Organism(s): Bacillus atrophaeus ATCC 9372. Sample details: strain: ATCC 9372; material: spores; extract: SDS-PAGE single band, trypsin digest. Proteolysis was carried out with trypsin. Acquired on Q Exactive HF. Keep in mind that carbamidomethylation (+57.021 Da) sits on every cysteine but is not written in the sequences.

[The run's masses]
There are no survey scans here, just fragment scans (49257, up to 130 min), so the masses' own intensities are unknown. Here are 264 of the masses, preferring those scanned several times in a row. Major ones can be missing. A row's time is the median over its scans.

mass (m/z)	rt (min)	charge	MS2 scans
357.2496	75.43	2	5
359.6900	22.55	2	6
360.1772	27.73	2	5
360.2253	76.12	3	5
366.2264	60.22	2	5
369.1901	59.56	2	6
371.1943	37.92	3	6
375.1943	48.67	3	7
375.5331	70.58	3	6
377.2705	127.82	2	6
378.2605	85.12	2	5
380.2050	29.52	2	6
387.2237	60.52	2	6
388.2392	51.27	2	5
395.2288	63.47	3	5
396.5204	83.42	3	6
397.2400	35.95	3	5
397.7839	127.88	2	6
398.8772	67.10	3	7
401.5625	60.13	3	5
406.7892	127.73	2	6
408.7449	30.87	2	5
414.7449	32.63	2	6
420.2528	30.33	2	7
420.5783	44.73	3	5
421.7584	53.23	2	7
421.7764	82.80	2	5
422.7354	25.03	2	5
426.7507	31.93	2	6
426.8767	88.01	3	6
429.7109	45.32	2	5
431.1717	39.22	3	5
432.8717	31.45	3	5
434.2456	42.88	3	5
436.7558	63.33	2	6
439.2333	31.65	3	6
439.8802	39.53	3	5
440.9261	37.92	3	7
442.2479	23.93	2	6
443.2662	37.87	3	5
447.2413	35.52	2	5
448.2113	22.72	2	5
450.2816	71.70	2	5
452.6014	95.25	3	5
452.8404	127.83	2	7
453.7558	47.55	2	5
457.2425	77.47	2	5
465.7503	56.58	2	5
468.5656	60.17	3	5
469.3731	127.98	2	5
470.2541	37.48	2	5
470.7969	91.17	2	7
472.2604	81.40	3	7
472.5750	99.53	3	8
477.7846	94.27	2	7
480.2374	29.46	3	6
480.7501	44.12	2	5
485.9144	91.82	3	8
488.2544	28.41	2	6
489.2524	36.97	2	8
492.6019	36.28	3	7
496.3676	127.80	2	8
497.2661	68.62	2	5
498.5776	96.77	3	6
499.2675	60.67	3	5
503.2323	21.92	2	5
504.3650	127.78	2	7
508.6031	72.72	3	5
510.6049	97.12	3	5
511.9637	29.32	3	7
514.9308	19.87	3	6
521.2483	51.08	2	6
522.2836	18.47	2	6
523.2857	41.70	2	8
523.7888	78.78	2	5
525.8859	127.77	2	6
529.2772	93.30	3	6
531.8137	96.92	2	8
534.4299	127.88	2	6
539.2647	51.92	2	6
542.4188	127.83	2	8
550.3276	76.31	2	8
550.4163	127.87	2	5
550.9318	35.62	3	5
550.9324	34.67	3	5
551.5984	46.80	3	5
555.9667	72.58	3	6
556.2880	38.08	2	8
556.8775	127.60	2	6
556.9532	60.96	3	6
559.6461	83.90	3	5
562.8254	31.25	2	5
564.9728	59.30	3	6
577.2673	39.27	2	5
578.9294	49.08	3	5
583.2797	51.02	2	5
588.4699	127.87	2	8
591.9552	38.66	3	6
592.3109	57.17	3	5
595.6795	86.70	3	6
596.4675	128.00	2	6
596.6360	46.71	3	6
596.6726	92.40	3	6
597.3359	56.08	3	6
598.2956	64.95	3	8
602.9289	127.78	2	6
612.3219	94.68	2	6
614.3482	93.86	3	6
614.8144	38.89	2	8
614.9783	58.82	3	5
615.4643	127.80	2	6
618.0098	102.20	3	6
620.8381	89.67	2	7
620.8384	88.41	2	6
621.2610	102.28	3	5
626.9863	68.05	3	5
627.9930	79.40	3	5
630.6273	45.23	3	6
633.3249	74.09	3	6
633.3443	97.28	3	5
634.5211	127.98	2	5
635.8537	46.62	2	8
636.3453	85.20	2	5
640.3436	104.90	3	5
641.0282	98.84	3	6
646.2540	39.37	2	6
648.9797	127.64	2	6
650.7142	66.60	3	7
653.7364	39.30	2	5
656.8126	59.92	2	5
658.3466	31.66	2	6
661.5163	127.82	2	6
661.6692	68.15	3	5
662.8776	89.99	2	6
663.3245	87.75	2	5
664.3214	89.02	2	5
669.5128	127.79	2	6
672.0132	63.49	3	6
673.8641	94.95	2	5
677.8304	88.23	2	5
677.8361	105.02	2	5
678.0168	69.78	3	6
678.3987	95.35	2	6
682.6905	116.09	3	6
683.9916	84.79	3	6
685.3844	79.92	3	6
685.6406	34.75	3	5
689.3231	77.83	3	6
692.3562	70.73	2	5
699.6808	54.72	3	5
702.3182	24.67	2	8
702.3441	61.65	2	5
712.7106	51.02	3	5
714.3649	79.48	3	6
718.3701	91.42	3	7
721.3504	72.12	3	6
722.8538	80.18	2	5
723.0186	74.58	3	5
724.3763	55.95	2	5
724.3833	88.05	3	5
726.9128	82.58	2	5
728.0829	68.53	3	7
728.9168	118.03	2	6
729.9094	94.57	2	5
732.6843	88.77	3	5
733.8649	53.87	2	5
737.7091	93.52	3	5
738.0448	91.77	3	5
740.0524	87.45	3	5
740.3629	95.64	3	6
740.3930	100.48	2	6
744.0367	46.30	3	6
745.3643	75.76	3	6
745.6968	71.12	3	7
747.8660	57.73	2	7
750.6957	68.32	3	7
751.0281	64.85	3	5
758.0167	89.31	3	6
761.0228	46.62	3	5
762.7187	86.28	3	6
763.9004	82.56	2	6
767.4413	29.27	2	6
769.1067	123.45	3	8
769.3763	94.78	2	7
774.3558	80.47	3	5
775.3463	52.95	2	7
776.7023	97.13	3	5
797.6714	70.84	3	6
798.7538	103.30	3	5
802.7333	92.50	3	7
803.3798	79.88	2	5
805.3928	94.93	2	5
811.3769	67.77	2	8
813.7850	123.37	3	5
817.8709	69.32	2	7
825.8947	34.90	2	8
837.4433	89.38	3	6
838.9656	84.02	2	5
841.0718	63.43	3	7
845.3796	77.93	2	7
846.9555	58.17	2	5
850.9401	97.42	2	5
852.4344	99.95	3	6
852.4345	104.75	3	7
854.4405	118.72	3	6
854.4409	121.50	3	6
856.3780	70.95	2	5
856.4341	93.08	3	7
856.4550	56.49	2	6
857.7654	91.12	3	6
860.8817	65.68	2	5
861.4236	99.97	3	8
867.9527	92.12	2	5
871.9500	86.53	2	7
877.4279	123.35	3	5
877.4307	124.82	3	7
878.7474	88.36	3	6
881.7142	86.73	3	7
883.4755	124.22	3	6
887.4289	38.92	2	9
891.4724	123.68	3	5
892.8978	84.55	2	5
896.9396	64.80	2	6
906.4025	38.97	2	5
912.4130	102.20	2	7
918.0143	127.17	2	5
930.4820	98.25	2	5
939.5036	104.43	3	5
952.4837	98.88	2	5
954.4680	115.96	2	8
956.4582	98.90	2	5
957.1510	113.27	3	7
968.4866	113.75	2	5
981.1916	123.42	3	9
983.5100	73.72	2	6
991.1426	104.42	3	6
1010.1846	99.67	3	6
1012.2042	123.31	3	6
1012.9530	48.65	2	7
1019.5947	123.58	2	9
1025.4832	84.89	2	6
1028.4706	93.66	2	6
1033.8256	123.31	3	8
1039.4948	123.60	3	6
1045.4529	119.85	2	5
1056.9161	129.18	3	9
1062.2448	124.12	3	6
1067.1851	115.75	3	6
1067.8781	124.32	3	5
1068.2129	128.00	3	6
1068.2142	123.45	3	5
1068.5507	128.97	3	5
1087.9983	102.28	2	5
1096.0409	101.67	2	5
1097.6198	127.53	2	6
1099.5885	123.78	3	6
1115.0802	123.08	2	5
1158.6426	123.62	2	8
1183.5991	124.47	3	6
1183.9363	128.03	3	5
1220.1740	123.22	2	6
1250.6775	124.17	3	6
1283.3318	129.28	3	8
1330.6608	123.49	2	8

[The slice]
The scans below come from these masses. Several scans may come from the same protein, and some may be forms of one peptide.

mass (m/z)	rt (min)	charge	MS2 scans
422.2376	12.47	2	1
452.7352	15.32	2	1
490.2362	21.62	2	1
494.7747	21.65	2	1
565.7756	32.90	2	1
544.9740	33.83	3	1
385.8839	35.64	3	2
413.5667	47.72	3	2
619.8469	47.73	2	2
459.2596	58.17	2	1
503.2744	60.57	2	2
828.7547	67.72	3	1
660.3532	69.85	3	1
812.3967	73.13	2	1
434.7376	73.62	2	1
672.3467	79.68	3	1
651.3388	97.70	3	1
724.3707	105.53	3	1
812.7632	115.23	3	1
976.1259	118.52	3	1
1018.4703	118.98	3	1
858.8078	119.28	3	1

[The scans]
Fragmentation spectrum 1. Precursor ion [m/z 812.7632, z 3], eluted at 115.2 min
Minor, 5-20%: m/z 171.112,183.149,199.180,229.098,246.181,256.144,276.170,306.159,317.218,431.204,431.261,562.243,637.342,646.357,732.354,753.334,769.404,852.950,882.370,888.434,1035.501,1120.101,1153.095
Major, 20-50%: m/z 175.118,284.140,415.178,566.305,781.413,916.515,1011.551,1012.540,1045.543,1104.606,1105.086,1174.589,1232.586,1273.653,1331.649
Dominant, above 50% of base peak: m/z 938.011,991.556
Candidate: MPWFGIGVFKVEEGSELVNAVK
Assignment confidence: near certain, 99%
Ions assigned: int GI (171.11); b2 (229.10); y2 (246.18); int PW-CO (256.14); int FK (276.17); int PW (284.14); y3 (317.22); b3 (415.18); int PWF (431.20); y4 (431.26); b4 (562.24); y12^2 (637.34); b6 (732.35); y16^2 (852.95); b8 (888.43); y9 (916.52); y18^2 (938.01); y19^2 (1011.55); b9 (1035.50); y10 (1045.54); y20^2 (1104.61); y21^2 (1153.10); y11 (1174.59); y12 (1273.65)
Probably mixed in: KPAYLSWEEAGVLPLSALTAYR, 3+, precursor 812.44. Ions: y1 (175.12); y7 (781.41); y9 (991.56); b11 (1232.59); b12 (1331.65)

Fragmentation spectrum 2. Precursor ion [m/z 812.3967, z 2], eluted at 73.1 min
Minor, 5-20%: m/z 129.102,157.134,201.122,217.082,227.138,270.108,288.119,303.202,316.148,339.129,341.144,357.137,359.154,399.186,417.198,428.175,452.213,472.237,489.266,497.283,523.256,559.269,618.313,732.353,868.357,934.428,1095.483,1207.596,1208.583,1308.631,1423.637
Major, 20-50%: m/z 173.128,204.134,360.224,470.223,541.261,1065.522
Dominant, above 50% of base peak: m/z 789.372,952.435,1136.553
Candidate: SIDTAAIYGNEEGVGK
Assignment confidence: near certain, 99%
Ions assigned: y1-H2O (129.10); a2 (173.13); b2 (201.12); y2 (204.13); int DT (217.08); int DTA-H2O (270.11); int DTA (288.12); y3 (303.20); b3 (316.15); int DTAA (359.15); y4 (360.22); b4-H2O (399.19); b4 (417.20); b5-H2O (470.22); y5-NH3 (472.24); y5 (489.27); b6-H2O (541.26); b6 (559.27); y6 (618.31); y7 (732.35); y8 (789.37); y9-H2O (934.43); y9 (952.44); y10 (1065.52); y11 (1136.55); y12 (1207.60); y13 (1308.63)

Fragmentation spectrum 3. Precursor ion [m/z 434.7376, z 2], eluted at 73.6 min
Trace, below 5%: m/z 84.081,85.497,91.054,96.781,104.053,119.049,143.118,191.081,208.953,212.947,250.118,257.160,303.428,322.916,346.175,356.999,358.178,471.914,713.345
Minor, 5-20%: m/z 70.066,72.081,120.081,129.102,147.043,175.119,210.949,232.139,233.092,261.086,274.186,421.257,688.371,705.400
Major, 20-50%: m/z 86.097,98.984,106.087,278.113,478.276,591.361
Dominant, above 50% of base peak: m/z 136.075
Candidate: YNLGFVR
Assignment confidence: near certain, 99%
Ions assigned: imm(V) (72.08); imm(L/I) (86.10); imm(F) (120.08); imm(Y) (136.08); y1 (175.12); a2 (250.12); y2-NH3 (257.16); b2-NH3 (261.09); y2 (274.19); b2 (278.11); y3 (421.26); y4 (478.28); y5 (591.36); y6-NH3 (688.37); y6 (705.40)

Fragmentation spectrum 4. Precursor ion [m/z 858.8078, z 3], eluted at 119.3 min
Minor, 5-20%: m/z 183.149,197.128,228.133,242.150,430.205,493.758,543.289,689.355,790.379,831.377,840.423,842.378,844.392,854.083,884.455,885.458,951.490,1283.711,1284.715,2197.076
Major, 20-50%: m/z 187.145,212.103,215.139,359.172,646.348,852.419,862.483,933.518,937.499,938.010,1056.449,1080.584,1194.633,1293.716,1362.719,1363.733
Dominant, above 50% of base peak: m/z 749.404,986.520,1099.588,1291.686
Candidate: TLTEDKGIGAIIAPNFALGAVLMMK
Assignment confidence: very likely, 90%
Ions assigned: a2 (187.15); b2-H2O (197.13); int PN (212.10); b2 (215.14); int GIG (228.13); int IGA (242.15); int PNF (359.17); int APNF (430.21); b10^2 (493.76); int PNFAL (543.29); y12^2 (646.35); y7 (749.40); y8 (862.48); y9 (933.52); b10 (986.52); y10 (1080.58); b11 (1099.59); y11 (1194.63); b13 (1283.71); b13 isotope (1284.72); y12 (1291.69); y13 (1362.72); b14-NH3 (1363.73)

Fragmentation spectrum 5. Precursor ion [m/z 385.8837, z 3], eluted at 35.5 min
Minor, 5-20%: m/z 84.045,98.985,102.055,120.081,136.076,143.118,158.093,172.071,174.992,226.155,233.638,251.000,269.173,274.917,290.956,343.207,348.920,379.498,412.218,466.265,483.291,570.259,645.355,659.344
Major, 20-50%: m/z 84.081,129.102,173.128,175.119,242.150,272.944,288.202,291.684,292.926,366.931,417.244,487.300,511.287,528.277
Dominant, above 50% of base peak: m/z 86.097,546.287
Candidate: no reliable match

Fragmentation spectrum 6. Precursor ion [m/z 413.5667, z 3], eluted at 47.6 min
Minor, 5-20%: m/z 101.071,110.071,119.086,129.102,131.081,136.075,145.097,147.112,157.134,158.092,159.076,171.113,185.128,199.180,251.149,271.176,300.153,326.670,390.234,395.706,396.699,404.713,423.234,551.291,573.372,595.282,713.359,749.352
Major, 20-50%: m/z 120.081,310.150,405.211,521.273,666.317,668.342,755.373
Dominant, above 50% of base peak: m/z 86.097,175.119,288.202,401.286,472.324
Candidate: ATHLQDTAILR
Assignment confidence: near certain, 99%
Ions assigned: imm(L/I) (86.10); imm(Q) (101.07); imm(H) (110.07); a2 (145.10); int AI-CO (157.13); y1-NH3 (158.09); y1 (175.12); int AI (185.13); int HL (251.15); y2-NH3 (271.18); y2 (288.20); b3 (310.15); y3 (401.29); b4 (423.23); y4 (472.32); b5 (551.29); y5 (573.37); b6 (666.32); b7-H2O (749.35)
Probably mixed in: ASFMSGVK, 2+, precursor 413.71. Ions: y1 (147.11); b2 (159.08); y4 (390.23); y5 (521.27); y6 (668.34); y7 (755.37)

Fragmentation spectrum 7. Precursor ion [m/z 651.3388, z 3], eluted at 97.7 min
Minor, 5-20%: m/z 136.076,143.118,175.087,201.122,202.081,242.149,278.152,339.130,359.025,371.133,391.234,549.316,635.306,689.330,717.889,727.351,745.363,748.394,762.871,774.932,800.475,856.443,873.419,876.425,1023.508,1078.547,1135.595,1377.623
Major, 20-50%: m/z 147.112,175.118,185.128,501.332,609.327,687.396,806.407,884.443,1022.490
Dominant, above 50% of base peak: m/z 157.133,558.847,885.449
Candidate: AIGVSNFQIHHLEDLMK
Assignment confidence: near certain, 99%
Ions assigned: y1 (147.11); a2 (157.13); b2 (185.13); int SN (202.08); b3 (242.15); y2 (278.15); y3 (391.23); y5 (635.31); y6 (748.39); y12^2 (762.87); y13^2 (806.41); y15^2 (884.44); y7 (885.45); y8 (1022.49); y9 (1135.60)

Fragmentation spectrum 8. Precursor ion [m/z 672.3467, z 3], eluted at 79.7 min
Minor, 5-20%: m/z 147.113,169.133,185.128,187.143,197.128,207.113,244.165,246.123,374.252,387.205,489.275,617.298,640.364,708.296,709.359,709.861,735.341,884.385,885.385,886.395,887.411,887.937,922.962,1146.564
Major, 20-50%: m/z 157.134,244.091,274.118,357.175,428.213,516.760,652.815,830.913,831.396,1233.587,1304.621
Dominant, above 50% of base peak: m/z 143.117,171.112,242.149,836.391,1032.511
Candidate: AVAINELASNPVTMDDARK
Assignment confidence: near certain, 99%
Ions assigned: a2 (143.12); y1 (147.11); int AI-CO (157.13); int PV-CO (169.13); b2 (171.11); int AI (185.13); int PV (197.13); b3 (242.15); int NE (244.09); int INE (357.18); y3 (374.25); int AINE (428.21); y4 (489.28); y9^2 (516.76); y11^2 (617.30); y12^2 (652.82); y13^2 (709.36); y13^2 isotope (709.86); y6 (735.34); y7 (836.39); y17^2 (922.96); y9 (1032.51); y10 (1146.56); y11 (1233.59); y12 (1304.62)

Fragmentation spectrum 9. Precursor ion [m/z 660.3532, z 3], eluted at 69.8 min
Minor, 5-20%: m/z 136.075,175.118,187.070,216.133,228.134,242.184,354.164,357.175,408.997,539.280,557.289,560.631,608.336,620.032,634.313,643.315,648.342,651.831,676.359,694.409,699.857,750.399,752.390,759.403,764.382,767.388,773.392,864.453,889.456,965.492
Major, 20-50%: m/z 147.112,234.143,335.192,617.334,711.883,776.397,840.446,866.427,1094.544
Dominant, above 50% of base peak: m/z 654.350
Candidate: EGLKEAGISREDLFVTSK
Assignment confidence: near certain, 99%
Ions assigned: y1 (147.11); b2 (187.07); y2-H2O (216.13); y2 (234.14); int LK (242.18); y3 (335.19); b5-H2O (539.28); b5 (557.29); y15^3 (560.63); y17^3 (617.33); b12-H2O^2 (634.31); b12^2 (643.32); precursor-H2O^3 (654.35); y12^2 (676.36); y6 (694.41); b13^2 (699.86); y13^2 (711.88); b14-H2O^2 (764.38); y14-H2O^2 (767.39); b14^2 (773.39); y14^2 (776.40); y15^2 (840.45); b16-H2O^2 (864.45)

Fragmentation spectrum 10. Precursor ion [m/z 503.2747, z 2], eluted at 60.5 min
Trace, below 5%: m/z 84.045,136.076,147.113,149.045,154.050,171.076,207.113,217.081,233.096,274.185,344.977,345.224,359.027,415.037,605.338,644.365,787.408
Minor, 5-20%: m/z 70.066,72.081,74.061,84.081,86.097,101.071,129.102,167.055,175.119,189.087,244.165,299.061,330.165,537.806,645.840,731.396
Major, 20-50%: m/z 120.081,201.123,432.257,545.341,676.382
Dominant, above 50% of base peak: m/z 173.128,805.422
Candidate: TVEMISAVR
Assignment confidence: near certain, 99%
Ions assigned: imm(V) (72.08); a1 (74.06); imm(E-H2O) (84.05); imm(L/I) (86.10); a2 (173.13); y1 (175.12); b2 (201.12); y2 (274.19); b3 (330.17); y3 (345.22); y4 (432.26); y5 (545.34); y6 (676.38); y7-H2O (787.41); y7 (805.42)

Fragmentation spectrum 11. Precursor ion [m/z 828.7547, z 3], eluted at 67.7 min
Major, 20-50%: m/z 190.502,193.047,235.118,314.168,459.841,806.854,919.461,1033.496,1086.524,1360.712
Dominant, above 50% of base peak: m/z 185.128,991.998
Candidate: LAESTPHFELVGAVDHTYNQKK
Assignment confidence: toss-up, 60%
Ions assigned: b2 (185.13); int PH (235.12); b3 (314.17); y17^2 (992.00); y8 (1033.50)

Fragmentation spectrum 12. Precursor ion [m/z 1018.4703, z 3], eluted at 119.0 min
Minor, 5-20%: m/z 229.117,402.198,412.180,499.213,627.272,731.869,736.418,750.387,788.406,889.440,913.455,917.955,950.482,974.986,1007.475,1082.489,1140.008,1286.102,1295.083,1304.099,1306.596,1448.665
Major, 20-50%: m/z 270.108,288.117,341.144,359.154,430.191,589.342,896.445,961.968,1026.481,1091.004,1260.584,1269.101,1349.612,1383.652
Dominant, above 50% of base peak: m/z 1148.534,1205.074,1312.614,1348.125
Candidate: ASEAASQLDEEMSEIRGEIQEAQAAFSR
Assignment confidence: very likely, 90%
Ions assigned: int LD (229.12); b3-H2O (270.11); b3 (288.12); b4-H2O (341.14); b4 (359.15); a5 (402.20); b5-H2O (412.18); b5 (430.19); b6-H2O (499.21); b7-H2O (627.27); y13^2 (731.87); y7 (750.39); y14^2 (788.41); y16^2 (896.45); y17^2 (961.97); y9 (1007.48); y18^2 (1026.48); y19-NH3^2 (1082.49); y19^2 (1091.00); y20-NH3^2 (1140.01); y20^2 (1148.53); y21^2 (1205.07); y22-NH3^2 (1260.58); y22^2 (1269.10); y23-NH3^2 (1304.10); y23^2 (1312.61); y24^2 (1348.13); y25^2 (1383.65)

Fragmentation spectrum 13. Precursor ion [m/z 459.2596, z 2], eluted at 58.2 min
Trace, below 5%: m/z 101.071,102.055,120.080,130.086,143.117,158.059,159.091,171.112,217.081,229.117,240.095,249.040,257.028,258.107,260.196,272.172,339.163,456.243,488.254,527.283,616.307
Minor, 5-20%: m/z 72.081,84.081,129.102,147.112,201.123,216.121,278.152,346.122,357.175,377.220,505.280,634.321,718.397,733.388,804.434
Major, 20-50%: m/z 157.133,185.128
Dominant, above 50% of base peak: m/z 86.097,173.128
Candidate: LAVEQVMK
Assignment confidence: near certain, 99%
Ions assigned: imm(V) (72.08); imm(K-NH3) (84.08); imm(L/I) (86.10); imm(Q) (101.07); imm(E) (102.06); y1-H2O (129.10); y1-NH3 (130.09); int AV-CO (143.12); y1 (147.11); a2 (157.13); int AV (171.11); b2 (185.13); int VE-CO (201.12); int VE (229.12); int EQ-H2O (240.10); int EQ (258.11); y2 (278.15); int VEQ-H2O (339.16); int VEQ (357.18); y3 (377.22); int VEQV (456.24); y4-NH3 (488.25); y4 (505.28); y5-H2O (616.31); y5 (634.32); y6 (733.39)

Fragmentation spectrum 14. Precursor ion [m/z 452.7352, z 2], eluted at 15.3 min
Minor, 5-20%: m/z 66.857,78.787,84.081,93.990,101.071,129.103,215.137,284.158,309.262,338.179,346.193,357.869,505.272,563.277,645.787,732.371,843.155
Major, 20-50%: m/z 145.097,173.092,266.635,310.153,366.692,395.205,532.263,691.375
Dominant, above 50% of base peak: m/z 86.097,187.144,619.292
Candidate: TAISHGYR
Assignment confidence: near certain, 99%
Ions assigned: imm(L/I) (86.10); a2 (145.10); b2 (173.09); y4^2 (266.64); y5^2 (310.15); y2 (338.18); y6^2 (366.69); y3 (395.21); y4 (532.26); y5 (619.29); y6 (732.37)

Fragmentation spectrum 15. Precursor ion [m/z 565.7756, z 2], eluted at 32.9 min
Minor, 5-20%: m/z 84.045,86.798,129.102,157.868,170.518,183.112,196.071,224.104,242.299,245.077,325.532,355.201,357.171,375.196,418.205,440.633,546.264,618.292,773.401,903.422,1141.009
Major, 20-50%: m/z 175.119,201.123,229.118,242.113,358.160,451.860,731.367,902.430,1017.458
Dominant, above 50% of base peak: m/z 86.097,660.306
Candidate: IDELNQNER
Assignment confidence: near certain, 99%
Ions assigned: imm(E-H2O) (84.05); imm(L/I) (86.10); y1 (175.12); a2 (201.12); b2 (229.12); int DE (245.08); b3 (358.16); y3 (418.21); y4 (546.26); y5 (660.31); y7 (902.43); y8 (1017.46)

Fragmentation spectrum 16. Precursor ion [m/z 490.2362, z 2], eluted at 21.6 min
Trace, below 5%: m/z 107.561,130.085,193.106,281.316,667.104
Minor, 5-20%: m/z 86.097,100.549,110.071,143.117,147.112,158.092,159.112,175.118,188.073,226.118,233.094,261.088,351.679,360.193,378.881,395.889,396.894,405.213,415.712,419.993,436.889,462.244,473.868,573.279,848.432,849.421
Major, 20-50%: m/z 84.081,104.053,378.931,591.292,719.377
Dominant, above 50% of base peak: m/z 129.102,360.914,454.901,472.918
Candidate: MEKETWR
Assignment confidence: near certain, 99%
Ions assigned: imm(K-NH3) (84.08); imm(M) (104.05); y1-NH3 (158.09); y1 (175.12); a2 (233.09); b2 (261.09); y5-NH3^2 (351.68); y5^2 (360.19); y6-H2O^2 (415.71); y3 (462.24); y4-H2O (573.28); y4 (591.29); y5 (719.38); y6 (848.43)

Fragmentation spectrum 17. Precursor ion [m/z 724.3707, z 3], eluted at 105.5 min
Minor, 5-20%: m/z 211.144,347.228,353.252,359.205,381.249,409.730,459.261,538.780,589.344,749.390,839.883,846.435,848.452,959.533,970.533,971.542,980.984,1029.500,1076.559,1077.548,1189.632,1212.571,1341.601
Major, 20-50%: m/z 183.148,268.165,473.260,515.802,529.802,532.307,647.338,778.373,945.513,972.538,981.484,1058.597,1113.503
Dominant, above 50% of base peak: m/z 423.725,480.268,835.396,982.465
Candidate: LPGLIAHQEVMFGMDGQSLK
Assignment confidence: near certain, 99%
Ions assigned: a2 (183.15); b2 (211.14); b3 (268.17); y3 (347.23); a4 (353.25); b4 (381.25); b9^2 (480.27); b10^2 (529.80); y5 (532.31); int PGLIAH (589.34); y6 (647.34); y7 (778.37); y8 (835.40); b9 (959.53); y18^2 (980.98); y18^2 isotope (981.48); y9 (982.47); y19^2 (1029.50); b10 (1058.60); y10 (1113.50); b11 (1189.63); y11 (1212.57)

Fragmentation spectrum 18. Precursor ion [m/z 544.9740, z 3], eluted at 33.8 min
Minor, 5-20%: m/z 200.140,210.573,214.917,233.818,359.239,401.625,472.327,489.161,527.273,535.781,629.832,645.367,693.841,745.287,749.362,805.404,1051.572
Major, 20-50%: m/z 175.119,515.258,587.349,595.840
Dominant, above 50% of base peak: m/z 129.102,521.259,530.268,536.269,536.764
Candidate: no reliable match

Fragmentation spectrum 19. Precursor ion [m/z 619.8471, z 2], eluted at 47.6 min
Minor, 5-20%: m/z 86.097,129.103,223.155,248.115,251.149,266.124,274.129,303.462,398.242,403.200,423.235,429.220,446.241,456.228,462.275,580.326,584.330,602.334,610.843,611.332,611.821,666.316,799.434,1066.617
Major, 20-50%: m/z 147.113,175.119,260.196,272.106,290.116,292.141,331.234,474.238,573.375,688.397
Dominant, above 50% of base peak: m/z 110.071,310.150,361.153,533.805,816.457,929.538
The same neutral mass as scan 6, at another charge and at about the same time. Recurring here: scan 6's b3, b4, b6, y1 and y5.
Candidate: ATHLQDTAILR
Assignment confidence: near certain, 99%
Ions assigned: imm(L/I) (86.10); imm(H) (110.07); y1 (175.12); int HL-CO (223.16); int HL (251.15); b3-H2O (292.14); b3 (310.15); b4 (423.24); y9^2 (533.81); y5 (573.38); y10^2 (584.33); precursor-H2O^2 (610.84); precursor-NH3^2 (611.33); b6 (666.32); y6 (688.40); y7-NH3 (799.43); y7 (816.46); y8 (929.54)

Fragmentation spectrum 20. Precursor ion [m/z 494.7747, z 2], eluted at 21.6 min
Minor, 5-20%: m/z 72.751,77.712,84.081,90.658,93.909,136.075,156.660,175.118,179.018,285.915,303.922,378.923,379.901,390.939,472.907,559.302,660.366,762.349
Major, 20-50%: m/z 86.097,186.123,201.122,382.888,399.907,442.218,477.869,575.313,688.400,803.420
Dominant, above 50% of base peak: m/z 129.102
Candidate: GKDIETAVR
Assignment confidence: near certain, 99%
Ions assigned: imm(K-NH3) (84.08); imm(L/I) (86.10); y1 (175.12); b2 (186.12); y5 (575.31); y6 (688.40); y7 (803.42)

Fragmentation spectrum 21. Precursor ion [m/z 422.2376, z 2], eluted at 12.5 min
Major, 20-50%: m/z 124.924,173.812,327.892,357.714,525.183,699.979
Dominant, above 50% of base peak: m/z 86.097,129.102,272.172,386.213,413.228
Candidate: ESLKNPR
Assignment confidence: very likely, 95%
Ions assigned: imm(L/I) (86.10); y2 (272.17); y6^2 (357.71); y3 (386.21); precursor-H2O^2 (413.23)

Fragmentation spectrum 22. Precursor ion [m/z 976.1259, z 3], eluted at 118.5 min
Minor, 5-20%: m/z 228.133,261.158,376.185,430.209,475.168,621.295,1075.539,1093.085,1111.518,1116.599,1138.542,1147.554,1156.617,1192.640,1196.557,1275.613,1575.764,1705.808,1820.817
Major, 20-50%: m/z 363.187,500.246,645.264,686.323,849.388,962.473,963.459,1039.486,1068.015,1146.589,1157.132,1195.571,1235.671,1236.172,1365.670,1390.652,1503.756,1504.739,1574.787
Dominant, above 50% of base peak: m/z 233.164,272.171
Candidate: FIDSGNASPAFNMALDEALLYWHSEK
Assignment confidence: near certain, 99%
Ions assigned: a2 (233.16); b2 (261.16); y3 (363.19); b3 (376.19); int PAFN (430.21); y4 (500.25); y5 (686.32); y6 (849.39); y7 (962.47); y18^2 (1068.02); y8 (1075.54); y19^2 (1111.52); y20-NH3^2 (1138.54); y9 (1146.59); y21-NH3^2 (1195.57); y10 (1275.61); y11 (1390.65); y12 (1503.76); y13 (1574.79); y14 (1705.81)
Probably mixed in: DTEELGIGVGDFVSFDPR, 2+, precursor 976.97. Ions: y2 (272.17); b4 (475.17); y5 (621.30); y9 (1039.49); y13 (1365.67)

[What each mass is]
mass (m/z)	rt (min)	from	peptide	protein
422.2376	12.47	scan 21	ESLKNPR	lipM
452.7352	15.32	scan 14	TAISHGYR	2,5-diketo-D-gluconic acid reductase (A0ABM5LZU6)
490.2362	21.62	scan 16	MEKETWR	lipM
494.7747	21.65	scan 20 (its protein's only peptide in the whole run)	GKDIETAVR	Iron-sulfur cluster assembly scaffold protein (A0ABM5M0Y0) (rests on one peptide)
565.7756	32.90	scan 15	IDELNQNER	2,5-diketo-D-gluconic acid reductase (A0ABM5LZU6)
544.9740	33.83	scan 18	no label	-
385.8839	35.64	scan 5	no label	-
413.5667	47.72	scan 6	ATHLQDTAILR	2,5-diketo-D-gluconic acid reductase (A0ABM5LZU6)
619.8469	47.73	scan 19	ATHLQDTAILR	2,5-diketo-D-gluconic acid reductase (A0ABM5LZU6)
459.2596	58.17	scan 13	LAVEQVMK	dapB
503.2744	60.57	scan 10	TVEMISAVR	dapB
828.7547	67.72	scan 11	LAESTPHFELVGAVDHTYNQKK (uncertain)	dapB, if the peptide is right
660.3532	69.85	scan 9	EGLKEAGISREDLFVTSK	2,5-diketo-D-gluconic acid reductase (A0ABM5LZU6)
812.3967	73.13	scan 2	SIDTAAIYGNEEGVGK	2,5-diketo-D-gluconic acid reductase (A0ABM5LZU6)
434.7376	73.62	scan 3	YNLGFVR	lipM
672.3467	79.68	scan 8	AVAINELASNPVTMDDARK	lipM
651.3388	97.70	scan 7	AIGVSNFQIHHLEDLMK	2,5-diketo-D-gluconic acid reductase (A0ABM5LZU6)
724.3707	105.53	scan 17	LPGLIAHQEVMFGMDGQSLK	dapB
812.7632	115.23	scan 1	MPWFGIGVFKVEEGSELVNAVK	2,5-diketo-D-gluconic acid reductase (A0ABM5LZU6)
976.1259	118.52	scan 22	FIDSGNASPAFNMALDEALLYWHSEK	lipM
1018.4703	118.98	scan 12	ASEAASQLDEEMSEIRGEIQEAQAAFSR	(P)ppGpp synthetase (A0ABM5LUX4)
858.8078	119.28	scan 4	TLTEDKGIGAIIAPNFALGAVLMMK	dapB

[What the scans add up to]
- Scans 1, 2, 6, 7, 9, 14, 15 and 19: 7 peptides of 2,5-diketo-D-gluconic acid reductase (BATR1942_12310, A0ABM5LZU6). These scans cover residues 2-12, 17-62, 66-83, 141-157 and 262-270 of its 280 residues.
- Scans 3, 8, 16, 21 and 22: 5 peptides of Octanoyltransferase LipM (lipM, A0ABN3ZFJ4). These scans cover residues 1-33, 69-75, 140-146 and 216-234 of its 278 residues.
- Scans 4, 10, 13 and 17: 4 peptides of 4-hydroxy-tetrahydrodipicolinate reductase (dapB, A0ABM5LYF8). These scans cover residues 114-138, 171-179, 211-230 and 247-254 of its 267 residues. Scan 11 may belong here too.